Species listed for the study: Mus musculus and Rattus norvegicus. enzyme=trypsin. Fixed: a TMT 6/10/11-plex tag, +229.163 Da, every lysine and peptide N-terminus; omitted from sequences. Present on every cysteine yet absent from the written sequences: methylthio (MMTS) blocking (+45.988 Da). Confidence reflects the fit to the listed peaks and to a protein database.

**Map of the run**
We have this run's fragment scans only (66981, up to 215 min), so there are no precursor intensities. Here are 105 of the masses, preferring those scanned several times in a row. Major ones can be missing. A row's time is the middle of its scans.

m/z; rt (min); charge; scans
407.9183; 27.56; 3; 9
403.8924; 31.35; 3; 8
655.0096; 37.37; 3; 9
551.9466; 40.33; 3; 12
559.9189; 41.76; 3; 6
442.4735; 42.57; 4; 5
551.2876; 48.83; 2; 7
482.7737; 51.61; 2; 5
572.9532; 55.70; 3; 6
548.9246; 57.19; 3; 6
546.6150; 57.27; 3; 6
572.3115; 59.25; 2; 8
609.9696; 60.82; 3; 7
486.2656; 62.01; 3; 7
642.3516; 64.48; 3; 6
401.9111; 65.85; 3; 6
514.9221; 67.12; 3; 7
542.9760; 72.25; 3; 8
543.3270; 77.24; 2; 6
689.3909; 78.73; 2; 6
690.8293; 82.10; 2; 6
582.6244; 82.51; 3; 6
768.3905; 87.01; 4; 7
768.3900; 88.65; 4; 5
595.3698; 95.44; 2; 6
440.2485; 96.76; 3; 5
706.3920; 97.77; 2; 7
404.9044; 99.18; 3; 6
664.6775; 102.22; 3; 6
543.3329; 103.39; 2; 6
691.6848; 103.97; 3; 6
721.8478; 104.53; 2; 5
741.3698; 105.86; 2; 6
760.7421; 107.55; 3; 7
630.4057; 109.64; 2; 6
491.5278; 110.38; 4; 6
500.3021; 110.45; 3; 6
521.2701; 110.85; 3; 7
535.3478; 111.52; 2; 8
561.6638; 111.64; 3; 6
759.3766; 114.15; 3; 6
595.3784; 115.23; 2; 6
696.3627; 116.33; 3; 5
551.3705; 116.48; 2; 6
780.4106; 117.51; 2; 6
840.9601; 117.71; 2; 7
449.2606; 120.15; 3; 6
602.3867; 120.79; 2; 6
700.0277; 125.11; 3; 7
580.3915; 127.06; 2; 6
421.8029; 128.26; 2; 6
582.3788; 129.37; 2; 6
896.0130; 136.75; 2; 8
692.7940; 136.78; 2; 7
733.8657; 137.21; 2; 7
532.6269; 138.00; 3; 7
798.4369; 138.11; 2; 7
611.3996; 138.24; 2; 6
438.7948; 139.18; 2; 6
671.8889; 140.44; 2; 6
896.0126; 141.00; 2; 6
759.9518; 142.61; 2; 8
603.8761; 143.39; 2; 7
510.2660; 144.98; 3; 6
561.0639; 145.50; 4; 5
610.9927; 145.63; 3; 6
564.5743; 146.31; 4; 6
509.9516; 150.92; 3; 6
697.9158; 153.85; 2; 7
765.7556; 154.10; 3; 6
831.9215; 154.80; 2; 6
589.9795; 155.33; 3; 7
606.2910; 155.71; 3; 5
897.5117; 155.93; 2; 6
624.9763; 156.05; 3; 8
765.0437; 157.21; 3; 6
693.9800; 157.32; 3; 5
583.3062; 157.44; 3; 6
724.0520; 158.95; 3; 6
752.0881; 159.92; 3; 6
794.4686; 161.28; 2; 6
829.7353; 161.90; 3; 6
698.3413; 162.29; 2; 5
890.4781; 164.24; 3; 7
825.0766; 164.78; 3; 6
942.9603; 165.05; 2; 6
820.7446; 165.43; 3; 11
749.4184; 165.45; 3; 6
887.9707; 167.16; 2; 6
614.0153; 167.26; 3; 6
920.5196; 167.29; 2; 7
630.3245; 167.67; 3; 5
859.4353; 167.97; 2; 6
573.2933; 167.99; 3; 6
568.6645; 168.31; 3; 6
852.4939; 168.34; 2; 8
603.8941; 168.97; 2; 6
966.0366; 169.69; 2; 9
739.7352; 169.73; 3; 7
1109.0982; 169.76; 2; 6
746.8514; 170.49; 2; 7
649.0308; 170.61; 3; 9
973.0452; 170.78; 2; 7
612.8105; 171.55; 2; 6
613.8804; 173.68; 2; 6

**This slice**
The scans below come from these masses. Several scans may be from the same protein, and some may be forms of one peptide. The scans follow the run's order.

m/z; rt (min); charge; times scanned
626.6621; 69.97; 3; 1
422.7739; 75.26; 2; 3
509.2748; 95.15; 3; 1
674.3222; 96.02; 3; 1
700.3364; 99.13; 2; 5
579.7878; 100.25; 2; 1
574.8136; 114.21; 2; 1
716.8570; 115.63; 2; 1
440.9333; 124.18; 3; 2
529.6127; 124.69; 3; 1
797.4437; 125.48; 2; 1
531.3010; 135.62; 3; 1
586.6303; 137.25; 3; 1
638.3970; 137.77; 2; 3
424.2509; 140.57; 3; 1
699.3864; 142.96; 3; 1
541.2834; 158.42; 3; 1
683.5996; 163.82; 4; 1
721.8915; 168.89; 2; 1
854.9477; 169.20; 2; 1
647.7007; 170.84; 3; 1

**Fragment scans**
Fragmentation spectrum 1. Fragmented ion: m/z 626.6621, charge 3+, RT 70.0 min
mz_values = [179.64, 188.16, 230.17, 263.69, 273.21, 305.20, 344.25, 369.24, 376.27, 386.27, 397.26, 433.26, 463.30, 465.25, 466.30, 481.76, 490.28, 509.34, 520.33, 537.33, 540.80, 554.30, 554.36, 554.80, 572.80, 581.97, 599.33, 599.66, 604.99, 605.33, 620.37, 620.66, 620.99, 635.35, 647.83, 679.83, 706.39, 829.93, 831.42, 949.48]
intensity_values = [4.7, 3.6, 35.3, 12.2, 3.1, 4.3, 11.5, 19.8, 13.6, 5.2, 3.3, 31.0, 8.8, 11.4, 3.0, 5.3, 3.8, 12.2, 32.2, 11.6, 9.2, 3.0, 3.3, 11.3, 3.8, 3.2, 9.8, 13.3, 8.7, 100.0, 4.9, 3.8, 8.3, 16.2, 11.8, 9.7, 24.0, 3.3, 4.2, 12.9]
Assigned peaks:
376.27  y1 +K
463.30  y2 +S
520.33  y3 +G
635.35  y4 +D
706.39  y5 +A
949.48  y7 +NE
386.27  b1 +R
554.36  b3 +PA
465.25  b6 2+ +M[Oxidation]LD
679.83  b10 2+
466.30  b2-NH3
537.33  b3-NH3
605.33  p-CH4SO 3+
620.66  p-H2O 3+
620.99  p-NH3 3+
230.17  tag ion
Possible identities:
* RPAM[Oxidation]LDNEADGSK (confidence 99%)
Protein: Ubiquitin carboxyl-terminal hydrolase 7 (Usp7, Q4VSI4, Rattus norvegicus)

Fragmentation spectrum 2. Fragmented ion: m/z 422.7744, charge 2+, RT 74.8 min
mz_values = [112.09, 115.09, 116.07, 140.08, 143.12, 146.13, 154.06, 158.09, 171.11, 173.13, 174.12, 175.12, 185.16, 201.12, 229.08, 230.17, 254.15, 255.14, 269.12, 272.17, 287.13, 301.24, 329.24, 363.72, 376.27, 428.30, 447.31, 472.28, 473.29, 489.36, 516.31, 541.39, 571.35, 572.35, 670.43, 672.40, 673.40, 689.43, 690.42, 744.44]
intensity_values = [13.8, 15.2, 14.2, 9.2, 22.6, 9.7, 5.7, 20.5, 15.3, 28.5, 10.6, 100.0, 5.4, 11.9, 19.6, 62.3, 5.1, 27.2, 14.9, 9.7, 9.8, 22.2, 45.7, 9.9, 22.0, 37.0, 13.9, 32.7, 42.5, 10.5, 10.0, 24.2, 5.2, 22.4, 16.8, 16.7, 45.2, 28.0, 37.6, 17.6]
Assigned peaks: none made
Possible identities: unidentified

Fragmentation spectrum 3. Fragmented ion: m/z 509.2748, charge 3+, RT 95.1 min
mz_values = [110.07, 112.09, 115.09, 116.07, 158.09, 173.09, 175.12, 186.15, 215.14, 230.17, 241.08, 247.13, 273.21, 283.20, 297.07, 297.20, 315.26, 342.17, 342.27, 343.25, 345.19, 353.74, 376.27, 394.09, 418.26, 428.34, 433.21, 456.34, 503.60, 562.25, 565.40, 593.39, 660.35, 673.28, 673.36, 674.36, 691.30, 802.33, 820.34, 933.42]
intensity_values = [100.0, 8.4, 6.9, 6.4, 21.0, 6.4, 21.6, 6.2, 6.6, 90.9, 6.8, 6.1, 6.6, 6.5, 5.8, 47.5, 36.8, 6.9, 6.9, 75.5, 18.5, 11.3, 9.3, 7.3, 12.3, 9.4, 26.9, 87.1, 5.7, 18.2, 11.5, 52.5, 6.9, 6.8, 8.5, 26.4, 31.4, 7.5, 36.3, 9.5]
Assigned peaks:
175.12  y1 +R
433.21  y5
562.25  y6 +E
691.30  y7 +E
820.34  y8 +E
933.42  y9 +L
343.25  b1 +I
456.34  b2 +I
593.39  b3 +H
297.20  b3 2+
353.74  b4 2+ +L
418.26  b5 2+ +E
158.09  y1-NH3
673.28  y7-H2O
802.33  y8-H2O
315.26  a1
428.34  a2
565.40  a3
503.60  p-NH3 3+
110.07  immonium H
112.09  immonium R-NH3
230.17  tag ion
Possible identities:
* IIHLEEEGGSGR (confidence 99%)
Protein: Diacylglycerol lipase-beta (Daglb, P0C1S9, Rattus norvegicus)

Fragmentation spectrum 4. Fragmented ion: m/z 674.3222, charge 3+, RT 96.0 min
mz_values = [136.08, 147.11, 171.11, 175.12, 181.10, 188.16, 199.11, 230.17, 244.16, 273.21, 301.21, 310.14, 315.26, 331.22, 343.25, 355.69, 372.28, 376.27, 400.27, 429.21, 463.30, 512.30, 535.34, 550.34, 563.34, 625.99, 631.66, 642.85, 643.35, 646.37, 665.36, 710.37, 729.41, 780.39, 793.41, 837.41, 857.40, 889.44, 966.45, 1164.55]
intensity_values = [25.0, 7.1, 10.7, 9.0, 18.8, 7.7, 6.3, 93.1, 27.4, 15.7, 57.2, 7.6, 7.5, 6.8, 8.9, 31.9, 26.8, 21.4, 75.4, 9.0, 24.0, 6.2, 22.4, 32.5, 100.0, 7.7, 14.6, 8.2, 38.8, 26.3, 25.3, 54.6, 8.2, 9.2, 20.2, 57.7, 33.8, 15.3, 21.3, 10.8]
Assigned peaks:
376.27  y1 +K
463.30  y2 +S
550.34  y3 +S
665.36  y4 +D
780.39  y5 +D
837.41  y6 +G
966.45  y7 +E
1164.55  y9 +PT
301.21  b1 +A
400.27  b2 +V
563.34  b3 +Y
710.37  b4 +M[Oxidation]
857.40  b5 +M[Oxidation]
646.37  b4-CH4SO
793.41  b5-CH4SO
273.21  a1
372.28  a2
535.34  a3
171.11  int. PT-CO
181.10  int. PT-H2O
199.11  int. PT
136.08  immonium Y
230.17  tag ion
Possible identities:
* AVYM[Oxidation]M[Oxidation]PTEGDDSSK (confidence 99%)
Protein: Ubiquitin carboxyl-terminal hydrolase 7 (Usp7, Q4VSI4, Rattus norvegicus)

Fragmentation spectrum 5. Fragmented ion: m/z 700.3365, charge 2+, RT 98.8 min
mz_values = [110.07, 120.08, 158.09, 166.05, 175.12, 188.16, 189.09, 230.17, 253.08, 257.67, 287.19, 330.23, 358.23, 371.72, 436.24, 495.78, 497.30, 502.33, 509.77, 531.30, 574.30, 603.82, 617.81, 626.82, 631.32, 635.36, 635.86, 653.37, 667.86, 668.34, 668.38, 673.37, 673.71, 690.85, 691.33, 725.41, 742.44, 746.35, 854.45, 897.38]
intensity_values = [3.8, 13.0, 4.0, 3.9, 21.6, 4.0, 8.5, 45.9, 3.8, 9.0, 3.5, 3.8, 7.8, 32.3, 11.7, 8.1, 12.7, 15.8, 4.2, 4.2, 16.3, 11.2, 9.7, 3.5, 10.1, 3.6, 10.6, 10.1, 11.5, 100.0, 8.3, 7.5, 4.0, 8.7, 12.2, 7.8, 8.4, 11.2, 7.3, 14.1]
Assigned peaks: none made
Possible identities: no confident match

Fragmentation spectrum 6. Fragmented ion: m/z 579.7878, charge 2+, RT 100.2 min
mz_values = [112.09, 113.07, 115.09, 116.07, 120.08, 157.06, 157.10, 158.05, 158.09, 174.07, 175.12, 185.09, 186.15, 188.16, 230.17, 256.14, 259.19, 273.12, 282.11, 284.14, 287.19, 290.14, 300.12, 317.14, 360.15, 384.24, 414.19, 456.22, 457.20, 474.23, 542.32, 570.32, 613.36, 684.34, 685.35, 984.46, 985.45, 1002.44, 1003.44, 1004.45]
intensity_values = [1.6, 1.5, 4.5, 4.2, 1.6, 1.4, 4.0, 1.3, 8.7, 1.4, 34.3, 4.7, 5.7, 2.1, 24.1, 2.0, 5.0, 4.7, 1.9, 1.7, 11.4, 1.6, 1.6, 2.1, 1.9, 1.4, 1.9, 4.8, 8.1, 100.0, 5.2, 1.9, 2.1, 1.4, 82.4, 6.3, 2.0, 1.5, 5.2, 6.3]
Assigned peaks:
175.12  y1 +R
290.14  y2 +D
474.23  y4 +PS
287.19  b1 +G
384.24  b2 +P
570.32  b3 +W
685.35  b4 +D
984.46  b7 +PSD
158.09  y1-NH3
273.12  y2-NH3
360.15  y3-NH3
456.22  y4-H2O
457.20  y4-NH3
259.19  a1
542.32  a3
157.10  int. PS-CO
185.09  int. PS
256.14  int. PW-CO
282.11  int. DPS-H2O
284.14  int. PW
300.12  int. DPS
112.09  immonium R-NH3
230.17  tag ion
Possible identities:
* GPWDPSDR (confidence 99%)
Protein: Natriuretic peptides A (Nppa, P01161, Rattus norvegicus)

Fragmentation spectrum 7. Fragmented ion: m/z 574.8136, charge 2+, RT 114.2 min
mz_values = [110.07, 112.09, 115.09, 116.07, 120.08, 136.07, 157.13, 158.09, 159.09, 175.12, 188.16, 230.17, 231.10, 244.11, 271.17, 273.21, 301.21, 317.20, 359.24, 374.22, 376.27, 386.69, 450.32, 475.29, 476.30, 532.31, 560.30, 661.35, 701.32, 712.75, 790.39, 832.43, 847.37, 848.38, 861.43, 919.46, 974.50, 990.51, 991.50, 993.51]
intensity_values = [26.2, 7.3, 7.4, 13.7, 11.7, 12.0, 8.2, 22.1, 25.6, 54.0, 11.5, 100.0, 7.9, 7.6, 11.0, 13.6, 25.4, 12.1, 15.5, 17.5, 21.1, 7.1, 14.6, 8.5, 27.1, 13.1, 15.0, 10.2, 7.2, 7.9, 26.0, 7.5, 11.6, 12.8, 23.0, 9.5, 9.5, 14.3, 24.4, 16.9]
Assigned peaks:
175.12  y1 +R
359.24  y3 +AL
832.43  y7
317.20  b1 +S
374.22  b2 +G
560.30  b3 +W
661.35  b4 +T
790.39  b5 +E
861.43  b6 +A
974.50  b7 +L
158.09  y1-NH3
271.17  y2-NH3
532.31  a3
112.09  immonium R-NH3
159.09  immonium W
230.17  tag ion
Possible identities:
* SGWTEALR (confidence 99%)
Protein: Threonylcarbamoyl-AMP synthase (Yrdc, Q499R4, Rattus norvegicus)

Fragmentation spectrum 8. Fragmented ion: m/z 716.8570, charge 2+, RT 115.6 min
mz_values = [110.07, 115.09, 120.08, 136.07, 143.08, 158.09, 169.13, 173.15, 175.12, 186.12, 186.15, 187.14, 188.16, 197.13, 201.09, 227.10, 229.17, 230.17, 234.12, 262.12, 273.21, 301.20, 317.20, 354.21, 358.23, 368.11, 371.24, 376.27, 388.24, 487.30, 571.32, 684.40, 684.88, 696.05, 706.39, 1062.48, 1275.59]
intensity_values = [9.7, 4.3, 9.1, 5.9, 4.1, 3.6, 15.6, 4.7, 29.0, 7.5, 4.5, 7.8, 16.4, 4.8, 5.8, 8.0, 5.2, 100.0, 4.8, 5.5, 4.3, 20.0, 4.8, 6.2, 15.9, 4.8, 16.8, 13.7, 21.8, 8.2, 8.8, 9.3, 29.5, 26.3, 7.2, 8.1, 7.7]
Assigned peaks:
175.12  y1 +R
371.24  y3 +PV
571.32  y5 +AE
301.20  b1 +A
388.24  b2 +S
487.30  b3 +V
1062.48  b8
158.09  y1-NH3
354.21  y3-NH3
273.21  a1
230.17  tag ion
Possible identities:
* ASVCPEAEPVR (confidence 99%)
Protein: Zinc finger and BTB domain-containing protein 38 (Zbtb38, Q5EXX3, Rattus norvegicus)

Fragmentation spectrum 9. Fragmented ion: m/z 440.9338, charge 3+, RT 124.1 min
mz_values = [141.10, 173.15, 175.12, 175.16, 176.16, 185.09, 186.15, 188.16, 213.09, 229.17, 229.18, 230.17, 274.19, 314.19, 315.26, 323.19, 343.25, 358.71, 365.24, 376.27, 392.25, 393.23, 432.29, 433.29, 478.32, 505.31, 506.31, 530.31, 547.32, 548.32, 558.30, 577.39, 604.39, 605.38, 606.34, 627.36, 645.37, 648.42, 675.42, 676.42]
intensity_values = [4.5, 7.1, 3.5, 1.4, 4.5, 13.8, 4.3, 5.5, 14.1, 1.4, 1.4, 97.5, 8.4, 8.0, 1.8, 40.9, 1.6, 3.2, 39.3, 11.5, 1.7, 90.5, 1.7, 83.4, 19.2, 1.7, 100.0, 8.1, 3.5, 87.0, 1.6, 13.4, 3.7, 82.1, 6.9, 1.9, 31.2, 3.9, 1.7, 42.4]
Assigned peaks:
376.27  y1 +K
433.29  y2 +G
548.32  y3 +D
645.37  y4 +P
323.19  y4 2+
358.71  y5 2+ +A
393.23  b1 +Y
506.31  b2 +L
605.38  b3 +V
676.42  b4 +A
530.31  y3-H2O
627.36  y4-H2O
314.19  y4-H2O 2+
365.24  a1
478.32  a2
577.39  a3
648.42  a4
185.09  int. PD-CO
213.09  int. PD
230.17  tag ion
Possible identities:
* YLVAPDGK (confidence 99%)
Protein: Glutathione peroxidase (Gpx7, D3ZQI1, Rattus norvegicus)

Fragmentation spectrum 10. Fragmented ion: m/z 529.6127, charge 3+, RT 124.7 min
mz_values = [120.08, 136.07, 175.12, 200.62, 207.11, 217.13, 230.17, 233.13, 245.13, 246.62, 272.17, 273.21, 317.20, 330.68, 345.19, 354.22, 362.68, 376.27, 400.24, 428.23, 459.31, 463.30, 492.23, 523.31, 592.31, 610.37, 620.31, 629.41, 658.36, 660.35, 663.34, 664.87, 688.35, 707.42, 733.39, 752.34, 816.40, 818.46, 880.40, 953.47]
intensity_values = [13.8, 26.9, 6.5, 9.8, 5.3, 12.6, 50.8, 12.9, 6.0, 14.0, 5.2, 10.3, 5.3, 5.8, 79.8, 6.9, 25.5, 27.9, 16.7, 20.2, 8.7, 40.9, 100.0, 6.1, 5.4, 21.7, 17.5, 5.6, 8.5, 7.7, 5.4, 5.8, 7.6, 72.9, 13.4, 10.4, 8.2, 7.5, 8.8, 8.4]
Assigned peaks:
376.27  y1 +K
463.30  y2 +S
610.37  y3 +F
707.42  y4 +P
354.22  y4 2+
345.19  b1 +D
492.23  b2 +M[Oxidation]
752.34  b4 +PY
880.40  b5 +Q
818.46  y5-NH3
428.23  b2-CH4SO
816.40  b5-CH4SO
317.20  a1
217.13  int. PF-CO
245.13  int. PF
120.08  immonium F
136.07  immonium Y
230.17  tag ion
Possible identities:
* DM[Oxidation]PYQPFSK (confidence 99%)
Protein: Eukaryotic translation initiation factor 3 subunit D (Eif3d, Q6AYK8, Rattus norvegicus)

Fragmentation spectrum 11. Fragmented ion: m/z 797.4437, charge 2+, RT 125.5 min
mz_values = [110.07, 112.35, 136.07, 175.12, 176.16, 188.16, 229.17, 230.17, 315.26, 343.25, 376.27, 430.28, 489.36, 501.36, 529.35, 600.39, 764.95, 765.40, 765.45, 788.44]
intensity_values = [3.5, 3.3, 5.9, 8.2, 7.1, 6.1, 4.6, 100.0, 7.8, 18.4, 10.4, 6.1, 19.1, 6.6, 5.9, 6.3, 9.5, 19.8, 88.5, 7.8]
Assigned peaks:
376.27  y1 +K
489.36  y2 +L
343.25  b1 +L
430.28  b2 +S
529.35  b3 +V
600.39  b4 +A
315.26  a1
501.36  a3
788.44  p-H2O 2+
230.17  tag ion
Possible identities:
* LSVANM[Oxidation]EDLK (confidence 99%)
Protein: Diacylglycerol lipase-beta (Daglb, P0C1S9, Rattus norvegicus)

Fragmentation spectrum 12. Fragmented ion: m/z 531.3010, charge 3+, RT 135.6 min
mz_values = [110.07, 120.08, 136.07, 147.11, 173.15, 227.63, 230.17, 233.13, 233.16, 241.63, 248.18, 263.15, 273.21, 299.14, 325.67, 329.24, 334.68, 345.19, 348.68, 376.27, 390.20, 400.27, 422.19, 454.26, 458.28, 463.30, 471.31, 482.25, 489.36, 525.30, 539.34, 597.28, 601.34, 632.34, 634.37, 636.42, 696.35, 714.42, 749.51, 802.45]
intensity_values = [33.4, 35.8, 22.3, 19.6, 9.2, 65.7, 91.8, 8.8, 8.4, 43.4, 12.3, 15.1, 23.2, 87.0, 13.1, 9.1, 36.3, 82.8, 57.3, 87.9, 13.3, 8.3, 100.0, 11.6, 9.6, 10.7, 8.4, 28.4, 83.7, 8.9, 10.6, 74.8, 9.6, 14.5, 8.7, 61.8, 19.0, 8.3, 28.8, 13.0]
Assigned peaks:
376.27  y1 +K
489.36  y2 +L
636.42  y3 +F
749.51  y4 +L
345.19  b1 +D
482.25  b2 +H
241.63  b2 2+
597.28  b3 +D
299.14  b3 2+
696.35  b4 +V
348.68  b4 2+
422.19  b5 2+ +M[Oxidation]
454.26  a2
525.30  p-H2O 3+
110.07  immonium H
120.08  immonium F
230.17  tag ion
Possible identities:
* DHDVM[Oxidation]LFLK (confidence 99%)
Protein: Ubiquitin carboxyl-terminal hydrolase 7 (Usp7, Q4VSI4, Rattus norvegicus)

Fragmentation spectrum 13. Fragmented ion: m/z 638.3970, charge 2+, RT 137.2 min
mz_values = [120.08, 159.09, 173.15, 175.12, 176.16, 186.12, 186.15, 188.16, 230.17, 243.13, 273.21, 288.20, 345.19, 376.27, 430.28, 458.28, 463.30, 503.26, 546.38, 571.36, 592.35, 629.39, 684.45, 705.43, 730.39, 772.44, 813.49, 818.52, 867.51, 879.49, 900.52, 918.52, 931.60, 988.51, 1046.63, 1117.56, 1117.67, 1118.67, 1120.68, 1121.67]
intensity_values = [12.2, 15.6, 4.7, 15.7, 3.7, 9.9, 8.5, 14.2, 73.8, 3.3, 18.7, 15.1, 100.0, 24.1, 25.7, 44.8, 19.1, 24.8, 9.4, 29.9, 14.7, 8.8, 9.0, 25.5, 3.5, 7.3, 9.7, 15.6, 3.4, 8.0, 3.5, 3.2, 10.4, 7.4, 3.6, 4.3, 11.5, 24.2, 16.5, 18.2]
Assigned peaks:
376.27  y1 +K
463.30  y2 +S
592.35  y3 +E
705.43  y4 +L
818.52  y5 +I
931.60  y6 +L
345.19  b1 +D
458.28  b2 +L
571.36  b3 +I
684.45  b4 +L
813.49  b5 +E
900.52  b6 +S
430.28  a2
629.39  p-H2O 2+
243.13  int. LE
230.17  tag ion
Possible identities:
* DLILESK (confidence 99%)
Protein: Protein phosphatase 1 regulatory subunit (Ppp1r12c, A0A0G2K4R1, Rattus norvegicus)

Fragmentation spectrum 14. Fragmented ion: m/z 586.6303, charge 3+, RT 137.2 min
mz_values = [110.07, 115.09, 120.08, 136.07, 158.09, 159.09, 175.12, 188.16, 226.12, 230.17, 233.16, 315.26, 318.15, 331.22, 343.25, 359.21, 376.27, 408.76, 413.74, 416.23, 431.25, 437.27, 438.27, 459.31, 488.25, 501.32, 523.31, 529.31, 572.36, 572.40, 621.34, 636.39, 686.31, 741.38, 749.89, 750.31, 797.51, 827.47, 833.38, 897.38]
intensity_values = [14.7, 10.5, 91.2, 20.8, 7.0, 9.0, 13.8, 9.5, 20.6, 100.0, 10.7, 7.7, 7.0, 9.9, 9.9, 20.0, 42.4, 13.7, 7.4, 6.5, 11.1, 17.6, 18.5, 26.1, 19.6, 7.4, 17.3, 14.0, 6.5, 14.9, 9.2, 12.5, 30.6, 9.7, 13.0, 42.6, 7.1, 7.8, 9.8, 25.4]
Assigned peaks:
376.27  y1 +K
523.31  y2 +M[Oxidation]
636.39  y3 +L
431.25  y5 2+ +PQ
359.21  b1 +E
488.25  b2 +E
750.31  b4 +M[Oxidation]D
897.38  b5 +F
459.31  y2-CH4SO
572.40  y3-CH4SO
797.51  y5-CH4SO
686.31  b4-CH4SO
833.38  b5-CH4SO
331.22  a1
120.08  immonium F
230.17  tag ion
Possible identities:
* EEM[Oxidation]DFPQLM[Oxidation]K (confidence 99%)
Protein: Eukaryotic translation initiation factor 3 subunit D (Eif3d, Q6AYK8, Rattus norvegicus)

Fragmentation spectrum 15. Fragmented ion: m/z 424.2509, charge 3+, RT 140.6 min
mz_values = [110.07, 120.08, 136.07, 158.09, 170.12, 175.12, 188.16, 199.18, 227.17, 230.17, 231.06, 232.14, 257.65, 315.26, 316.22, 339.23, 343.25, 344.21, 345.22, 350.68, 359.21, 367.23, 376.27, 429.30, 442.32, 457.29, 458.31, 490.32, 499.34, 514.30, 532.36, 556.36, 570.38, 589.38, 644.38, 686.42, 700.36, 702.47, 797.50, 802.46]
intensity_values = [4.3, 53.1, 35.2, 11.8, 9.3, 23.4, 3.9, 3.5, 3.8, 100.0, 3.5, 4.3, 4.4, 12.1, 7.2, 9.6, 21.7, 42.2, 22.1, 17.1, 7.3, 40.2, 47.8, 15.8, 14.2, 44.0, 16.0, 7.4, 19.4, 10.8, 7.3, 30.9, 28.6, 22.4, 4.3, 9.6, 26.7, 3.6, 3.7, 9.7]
Assigned peaks:
175.12  y1 +R
232.14  y2 +G
345.22  y3 +L
458.31  y4 +I
686.42  y6 +DI
367.23  b1 +H
514.30  b2 +F
257.65  b2 2+
700.36  b4 +AD
350.68  b4 2+
158.09  y1-NH3
339.23  a1
110.07  immonium H
120.08  immonium F
230.17  tag ion
Possible identities:
* HFADIILGR (confidence 99%)
Protein: ADP-ribosyl cyclase/cyclic ADP-ribose hydrolase 1 (Cd38, Q64244, Rattus norvegicus)

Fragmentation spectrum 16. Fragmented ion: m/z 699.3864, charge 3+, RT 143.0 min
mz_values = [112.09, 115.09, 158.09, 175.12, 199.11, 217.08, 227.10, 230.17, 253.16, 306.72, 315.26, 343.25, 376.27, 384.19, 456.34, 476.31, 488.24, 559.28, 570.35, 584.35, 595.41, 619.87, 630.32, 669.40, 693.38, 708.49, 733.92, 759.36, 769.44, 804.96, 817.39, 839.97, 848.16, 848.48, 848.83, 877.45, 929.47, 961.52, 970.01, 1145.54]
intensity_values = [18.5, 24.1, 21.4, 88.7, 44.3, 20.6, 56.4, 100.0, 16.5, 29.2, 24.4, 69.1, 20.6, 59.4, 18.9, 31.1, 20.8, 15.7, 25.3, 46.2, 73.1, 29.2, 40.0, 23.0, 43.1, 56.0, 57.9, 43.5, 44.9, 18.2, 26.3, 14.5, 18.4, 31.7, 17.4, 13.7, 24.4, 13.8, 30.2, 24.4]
Assigned peaks:
175.12  y1 +R
488.24  y4 +SPE
559.28  y5 +A
630.32  y6 +A
759.36  y7 +E
929.47  y9 +AV
1145.54  y11 +SE
877.45  y16 2+
343.25  b1 +L
456.34  b2 +L
306.72  b3 2+ +R
476.31  b6 2+ +LPE
584.35  b8 2+ +SE
619.87  b9 2+ +A
669.40  b10 2+ +V
733.92  b11 2+ +E
769.44  b12 2+ +A
804.96  b13 2+ +A
848.48  b14 2+ +S
961.52  b16 2+ +PE
158.09  y1-NH3
384.19  y3-NH3
595.41  b3-NH3
708.49  b4-NH3
315.26  a1
693.38  p-H2O 3+
199.11  int. PE-CO
217.08  int. ES
227.10  int. PE
112.09  immonium R-NH3
230.17  tag ion
Possible identities:
* LLRLPESEAVEAASPER (confidence 99%)
Protein: Threonylcarbamoyl-AMP synthase (Yrdc, Q499R4, Rattus norvegicus)

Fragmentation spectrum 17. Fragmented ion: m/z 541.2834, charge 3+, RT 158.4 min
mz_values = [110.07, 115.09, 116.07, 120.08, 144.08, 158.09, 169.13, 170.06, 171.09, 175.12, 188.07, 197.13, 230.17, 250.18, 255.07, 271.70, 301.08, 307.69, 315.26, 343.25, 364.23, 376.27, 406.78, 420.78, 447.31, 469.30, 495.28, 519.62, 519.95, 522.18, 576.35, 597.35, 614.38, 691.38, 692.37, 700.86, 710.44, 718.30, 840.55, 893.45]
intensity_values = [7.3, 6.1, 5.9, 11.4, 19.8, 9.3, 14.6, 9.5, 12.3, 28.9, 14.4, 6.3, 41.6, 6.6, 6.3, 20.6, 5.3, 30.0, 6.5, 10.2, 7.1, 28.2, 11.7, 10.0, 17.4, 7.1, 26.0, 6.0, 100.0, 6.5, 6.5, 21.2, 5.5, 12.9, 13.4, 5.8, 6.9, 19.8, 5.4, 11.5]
Assigned peaks:
175.12  y1 +R
343.25  b1 +I
250.18  b2 2+ +R
614.38  b3 +D
307.69  b3 2+
364.23  b4 2+ +L
840.55  b5 +L
420.78  b5 2+
469.30  b6 2+ +P
158.09  y1-NH3
522.18  y4-CH4SO
718.30  y6-CH4SO
597.35  b3-NH3
710.44  b4-NH3
315.26  a1
519.95  p-CH4SO 3+
230.17  tag ion
Possible identities:
* IRDLLPVM[Oxidation]CDR (confidence 99%)
Protein: Ubiquitin carboxyl-terminal hydrolase 7 (Usp7, Q4VSI4, Rattus norvegicus)

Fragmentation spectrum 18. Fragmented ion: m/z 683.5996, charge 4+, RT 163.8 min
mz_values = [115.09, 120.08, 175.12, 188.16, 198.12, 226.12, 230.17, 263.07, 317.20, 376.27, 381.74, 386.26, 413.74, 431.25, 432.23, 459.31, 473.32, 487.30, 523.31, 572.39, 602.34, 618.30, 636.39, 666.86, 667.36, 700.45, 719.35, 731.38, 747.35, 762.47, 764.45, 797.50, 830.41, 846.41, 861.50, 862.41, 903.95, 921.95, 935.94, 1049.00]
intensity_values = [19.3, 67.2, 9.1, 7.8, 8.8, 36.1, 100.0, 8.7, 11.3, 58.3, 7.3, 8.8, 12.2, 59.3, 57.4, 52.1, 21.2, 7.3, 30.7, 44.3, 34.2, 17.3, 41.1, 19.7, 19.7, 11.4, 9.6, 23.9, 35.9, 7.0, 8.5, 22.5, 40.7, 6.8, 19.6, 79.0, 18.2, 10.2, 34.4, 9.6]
Compared with scan 14, the neutral mass is about 973.50 Da heavier. The peaks in common include scan 14's y1, y2, y3 and y5 2+.
Assigned peaks:
376.27  y1 +K
523.31  y2 +M[Oxidation]
636.39  y3 +L
764.45  y4 +Q
861.50  y5 +P
431.25  y5 2+
317.20  b1 +S
432.23  b2 +D
618.30  b3 +W
747.35  b4 +E
846.41  b5 +V
602.34  b6 2+ +K
666.86  b7 2+ +E
731.38  b8 2+ +E
862.41  b10 2+ +M[Oxidation]D
935.94  b11 2+ +F
459.31  y2-CH4SO
572.39  y3-CH4SO
700.45  y4-CH4SO
797.50  y5-CH4SO
719.35  a4
198.12  int. PQ-CO
226.12  int. PQ
263.07  int. M[Oxidation]D
487.30  int. KE
120.08  immonium F
230.17  tag ion
667.36  b7 2+ isotope
Possible identities:
* SDWEVKEEM[Oxidation]DFPQLM[Oxidation]K (confidence 99%)
Protein: Eukaryotic translation initiation factor 3 subunit D (Eif3d, Q6AYK8, Rattus norvegicus)

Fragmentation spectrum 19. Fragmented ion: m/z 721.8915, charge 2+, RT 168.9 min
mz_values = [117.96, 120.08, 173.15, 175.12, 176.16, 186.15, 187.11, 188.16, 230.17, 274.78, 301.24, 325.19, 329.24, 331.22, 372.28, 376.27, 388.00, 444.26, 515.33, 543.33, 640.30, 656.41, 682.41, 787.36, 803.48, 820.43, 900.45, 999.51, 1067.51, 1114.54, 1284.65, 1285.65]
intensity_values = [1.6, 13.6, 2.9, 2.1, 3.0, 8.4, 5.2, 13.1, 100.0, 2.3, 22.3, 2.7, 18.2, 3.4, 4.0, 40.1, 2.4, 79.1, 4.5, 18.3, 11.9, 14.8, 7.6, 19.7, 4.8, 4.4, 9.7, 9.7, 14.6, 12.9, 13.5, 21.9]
Assigned peaks:
376.27  y1 +K
640.30  y3 +CD
787.36  y4 +F
900.45  y5 +I
999.51  y6 +V
1114.54  y7 +D
329.24  b1 +V
444.26  b2 +D
543.33  b3 +V
656.41  b4 +I
803.48  b5 +F
1067.51  b7 +CD
301.24  a1
515.33  a3
120.08  immonium F
230.17  tag ion
Possible identities:
* VDVIFCDK (confidence 99%)
Protein: Ubiquitin carboxyl-terminal hydrolase 7 (Usp7, Q4VSI4, Rattus norvegicus)

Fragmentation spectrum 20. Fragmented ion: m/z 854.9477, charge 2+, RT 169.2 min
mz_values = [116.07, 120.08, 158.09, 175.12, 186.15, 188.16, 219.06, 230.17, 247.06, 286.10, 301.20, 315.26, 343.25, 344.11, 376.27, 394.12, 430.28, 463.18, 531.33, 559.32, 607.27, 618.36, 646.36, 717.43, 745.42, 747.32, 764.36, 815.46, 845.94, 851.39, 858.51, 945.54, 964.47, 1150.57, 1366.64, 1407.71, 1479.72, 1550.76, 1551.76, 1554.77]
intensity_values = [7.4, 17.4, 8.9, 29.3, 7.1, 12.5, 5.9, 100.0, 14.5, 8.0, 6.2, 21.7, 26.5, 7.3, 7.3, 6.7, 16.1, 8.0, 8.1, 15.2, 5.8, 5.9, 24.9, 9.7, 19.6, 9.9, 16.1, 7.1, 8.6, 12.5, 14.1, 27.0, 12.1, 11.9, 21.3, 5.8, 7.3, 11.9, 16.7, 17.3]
Assigned peaks:
175.12  y1 +R
764.36  y6
851.39  y7 +S
964.47  y8 +L
1150.57  y10 +SV
1366.64  y12 +SE
343.25  b1 +L
430.28  b2 +S
559.32  b3 +E
646.36  b4 +S
745.42  b5 +V
858.51  b6 +L
945.54  b7 +S
158.09  y1-NH3
747.32  y6-NH3
315.26  a1
531.33  a3
618.36  a4
717.43  a5
845.94  p-H2O 2+
219.06  int. PC-CO
247.06  int. PC
344.11  int. PPC
394.12  int. PCF
120.08  immonium F
230.17  tag ion
Possible identities:
* LSESVLSPPCFVR (confidence 99%)
Protein: Ubiquitin carboxyl-terminal hydrolase 7 (Usp7, Q4VSI4, Rattus norvegicus)

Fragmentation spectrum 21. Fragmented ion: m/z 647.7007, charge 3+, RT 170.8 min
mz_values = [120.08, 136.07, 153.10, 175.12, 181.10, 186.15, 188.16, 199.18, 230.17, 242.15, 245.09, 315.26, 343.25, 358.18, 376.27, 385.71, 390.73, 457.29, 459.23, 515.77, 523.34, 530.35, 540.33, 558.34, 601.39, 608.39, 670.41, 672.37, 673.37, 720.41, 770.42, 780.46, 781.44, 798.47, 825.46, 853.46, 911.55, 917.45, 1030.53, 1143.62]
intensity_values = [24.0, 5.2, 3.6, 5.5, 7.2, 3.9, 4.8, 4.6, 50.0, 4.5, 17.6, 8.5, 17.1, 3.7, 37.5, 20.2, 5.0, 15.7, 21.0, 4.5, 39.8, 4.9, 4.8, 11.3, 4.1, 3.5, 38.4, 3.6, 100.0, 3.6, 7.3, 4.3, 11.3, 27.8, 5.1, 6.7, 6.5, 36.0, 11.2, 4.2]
Assigned peaks:
376.27  y1 +K
523.34  y2 +F
670.41  y3 +F
798.47  y4 +Q
911.55  y5 +L
343.25  b1 +L
457.29  b2 +N
558.34  b3 +T
673.37  b4 +D
770.42  b5 +P
917.45  b6 +M[Oxidation]
1030.53  b7 +L
1143.62  b8 +L
780.46  y4-H2O
781.44  y4-NH3
540.33  b3-H2O
853.46  b6-CH4SO
315.26  a1
530.35  a3
242.15  int. LQ
245.09  int. PM[Oxidation]
358.18  int. PM[Oxidation]L
120.08  immonium F
230.17  tag ion
Possible identities:
* LNTDPM[Oxidation]LLQFFK (confidence 99%)
Protein: Ubiquitin carboxyl-terminal hydrolase 7 (Usp7, Q4VSI4, Rattus norvegicus)

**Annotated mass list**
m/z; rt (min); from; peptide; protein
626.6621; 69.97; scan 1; RPAM[Oxidation]LDNEADGSK; Usp7
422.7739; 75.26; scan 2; unknown; -
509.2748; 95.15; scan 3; IIHLEEEGGSGR; Daglb
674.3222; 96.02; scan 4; AVYM[Oxidation]M[Oxidation]PTEGDDSSK; Usp7
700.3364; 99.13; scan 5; unknown; -
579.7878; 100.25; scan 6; GPWDPSDR; Nppa
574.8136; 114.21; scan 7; SGWTEALR; Yrdc
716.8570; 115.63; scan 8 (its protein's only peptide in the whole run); ASVCPEAEPVR; Zbtb38 (rests on one peptide)
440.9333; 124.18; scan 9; YLVAPDGK; Gpx7
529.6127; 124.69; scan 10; DM[Oxidation]PYQPFSK; Eif3d
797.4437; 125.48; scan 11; LSVANM[Oxidation]EDLK; Daglb
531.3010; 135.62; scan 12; DHDVM[Oxidation]LFLK; Usp7
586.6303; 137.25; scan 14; EEM[Oxidation]DFPQLM[Oxidation]K; Eif3d
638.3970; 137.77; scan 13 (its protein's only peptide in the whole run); DLILESK; Ppp1r12c (rests on one peptide)
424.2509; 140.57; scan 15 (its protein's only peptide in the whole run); HFADIILGR; Cd38 (rests on one peptide)
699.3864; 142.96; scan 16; LLRLPESEAVEAASPER; Yrdc
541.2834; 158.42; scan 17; IRDLLPVM[Oxidation]CDR; Usp7
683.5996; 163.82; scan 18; SDWEVKEEM[Oxidation]DFPQLM[Oxidation]K; Eif3d
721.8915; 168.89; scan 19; VDVIFCDK; Usp7
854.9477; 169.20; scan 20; LSESVLSPPCFVR; Usp7
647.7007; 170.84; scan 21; LNTDPM[Oxidation]LLQFFK; Usp7

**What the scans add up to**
- Scans 1, 4, 12, 17, 19, 20 and 21: 7 peptides of Ubiquitin carboxyl-terminal hydrolase 7 (Usp7, Q4VSI4, Rattus norvegicus). These scans cover residues 82-94, 242-255, 635-647, 683-691, 714-724, 795-802 and 831-842 of its 1103 residues.
- Scans 3 and 11: 2 peptides of Diacylglycerol lipase-beta (Daglb, P0C1S9, Rattus norvegicus). These scans cover residues 500-509 and 594-605 of its 668 residues.
- Scans 7 and 16: 2 peptides of Threonylcarbamoyl-AMP synthase (Yrdc, Q499R4, Rattus norvegicus). These scans cover residues 48-72 of its 280 residues.
- Scans 10, 14 and 18: 3 peptides of Eukaryotic translation initiation factor 3 subunit D (Eif3d, Q6AYK8, Rattus norvegicus). These scans cover residues 27-35 and 166-181 of its 548 residues.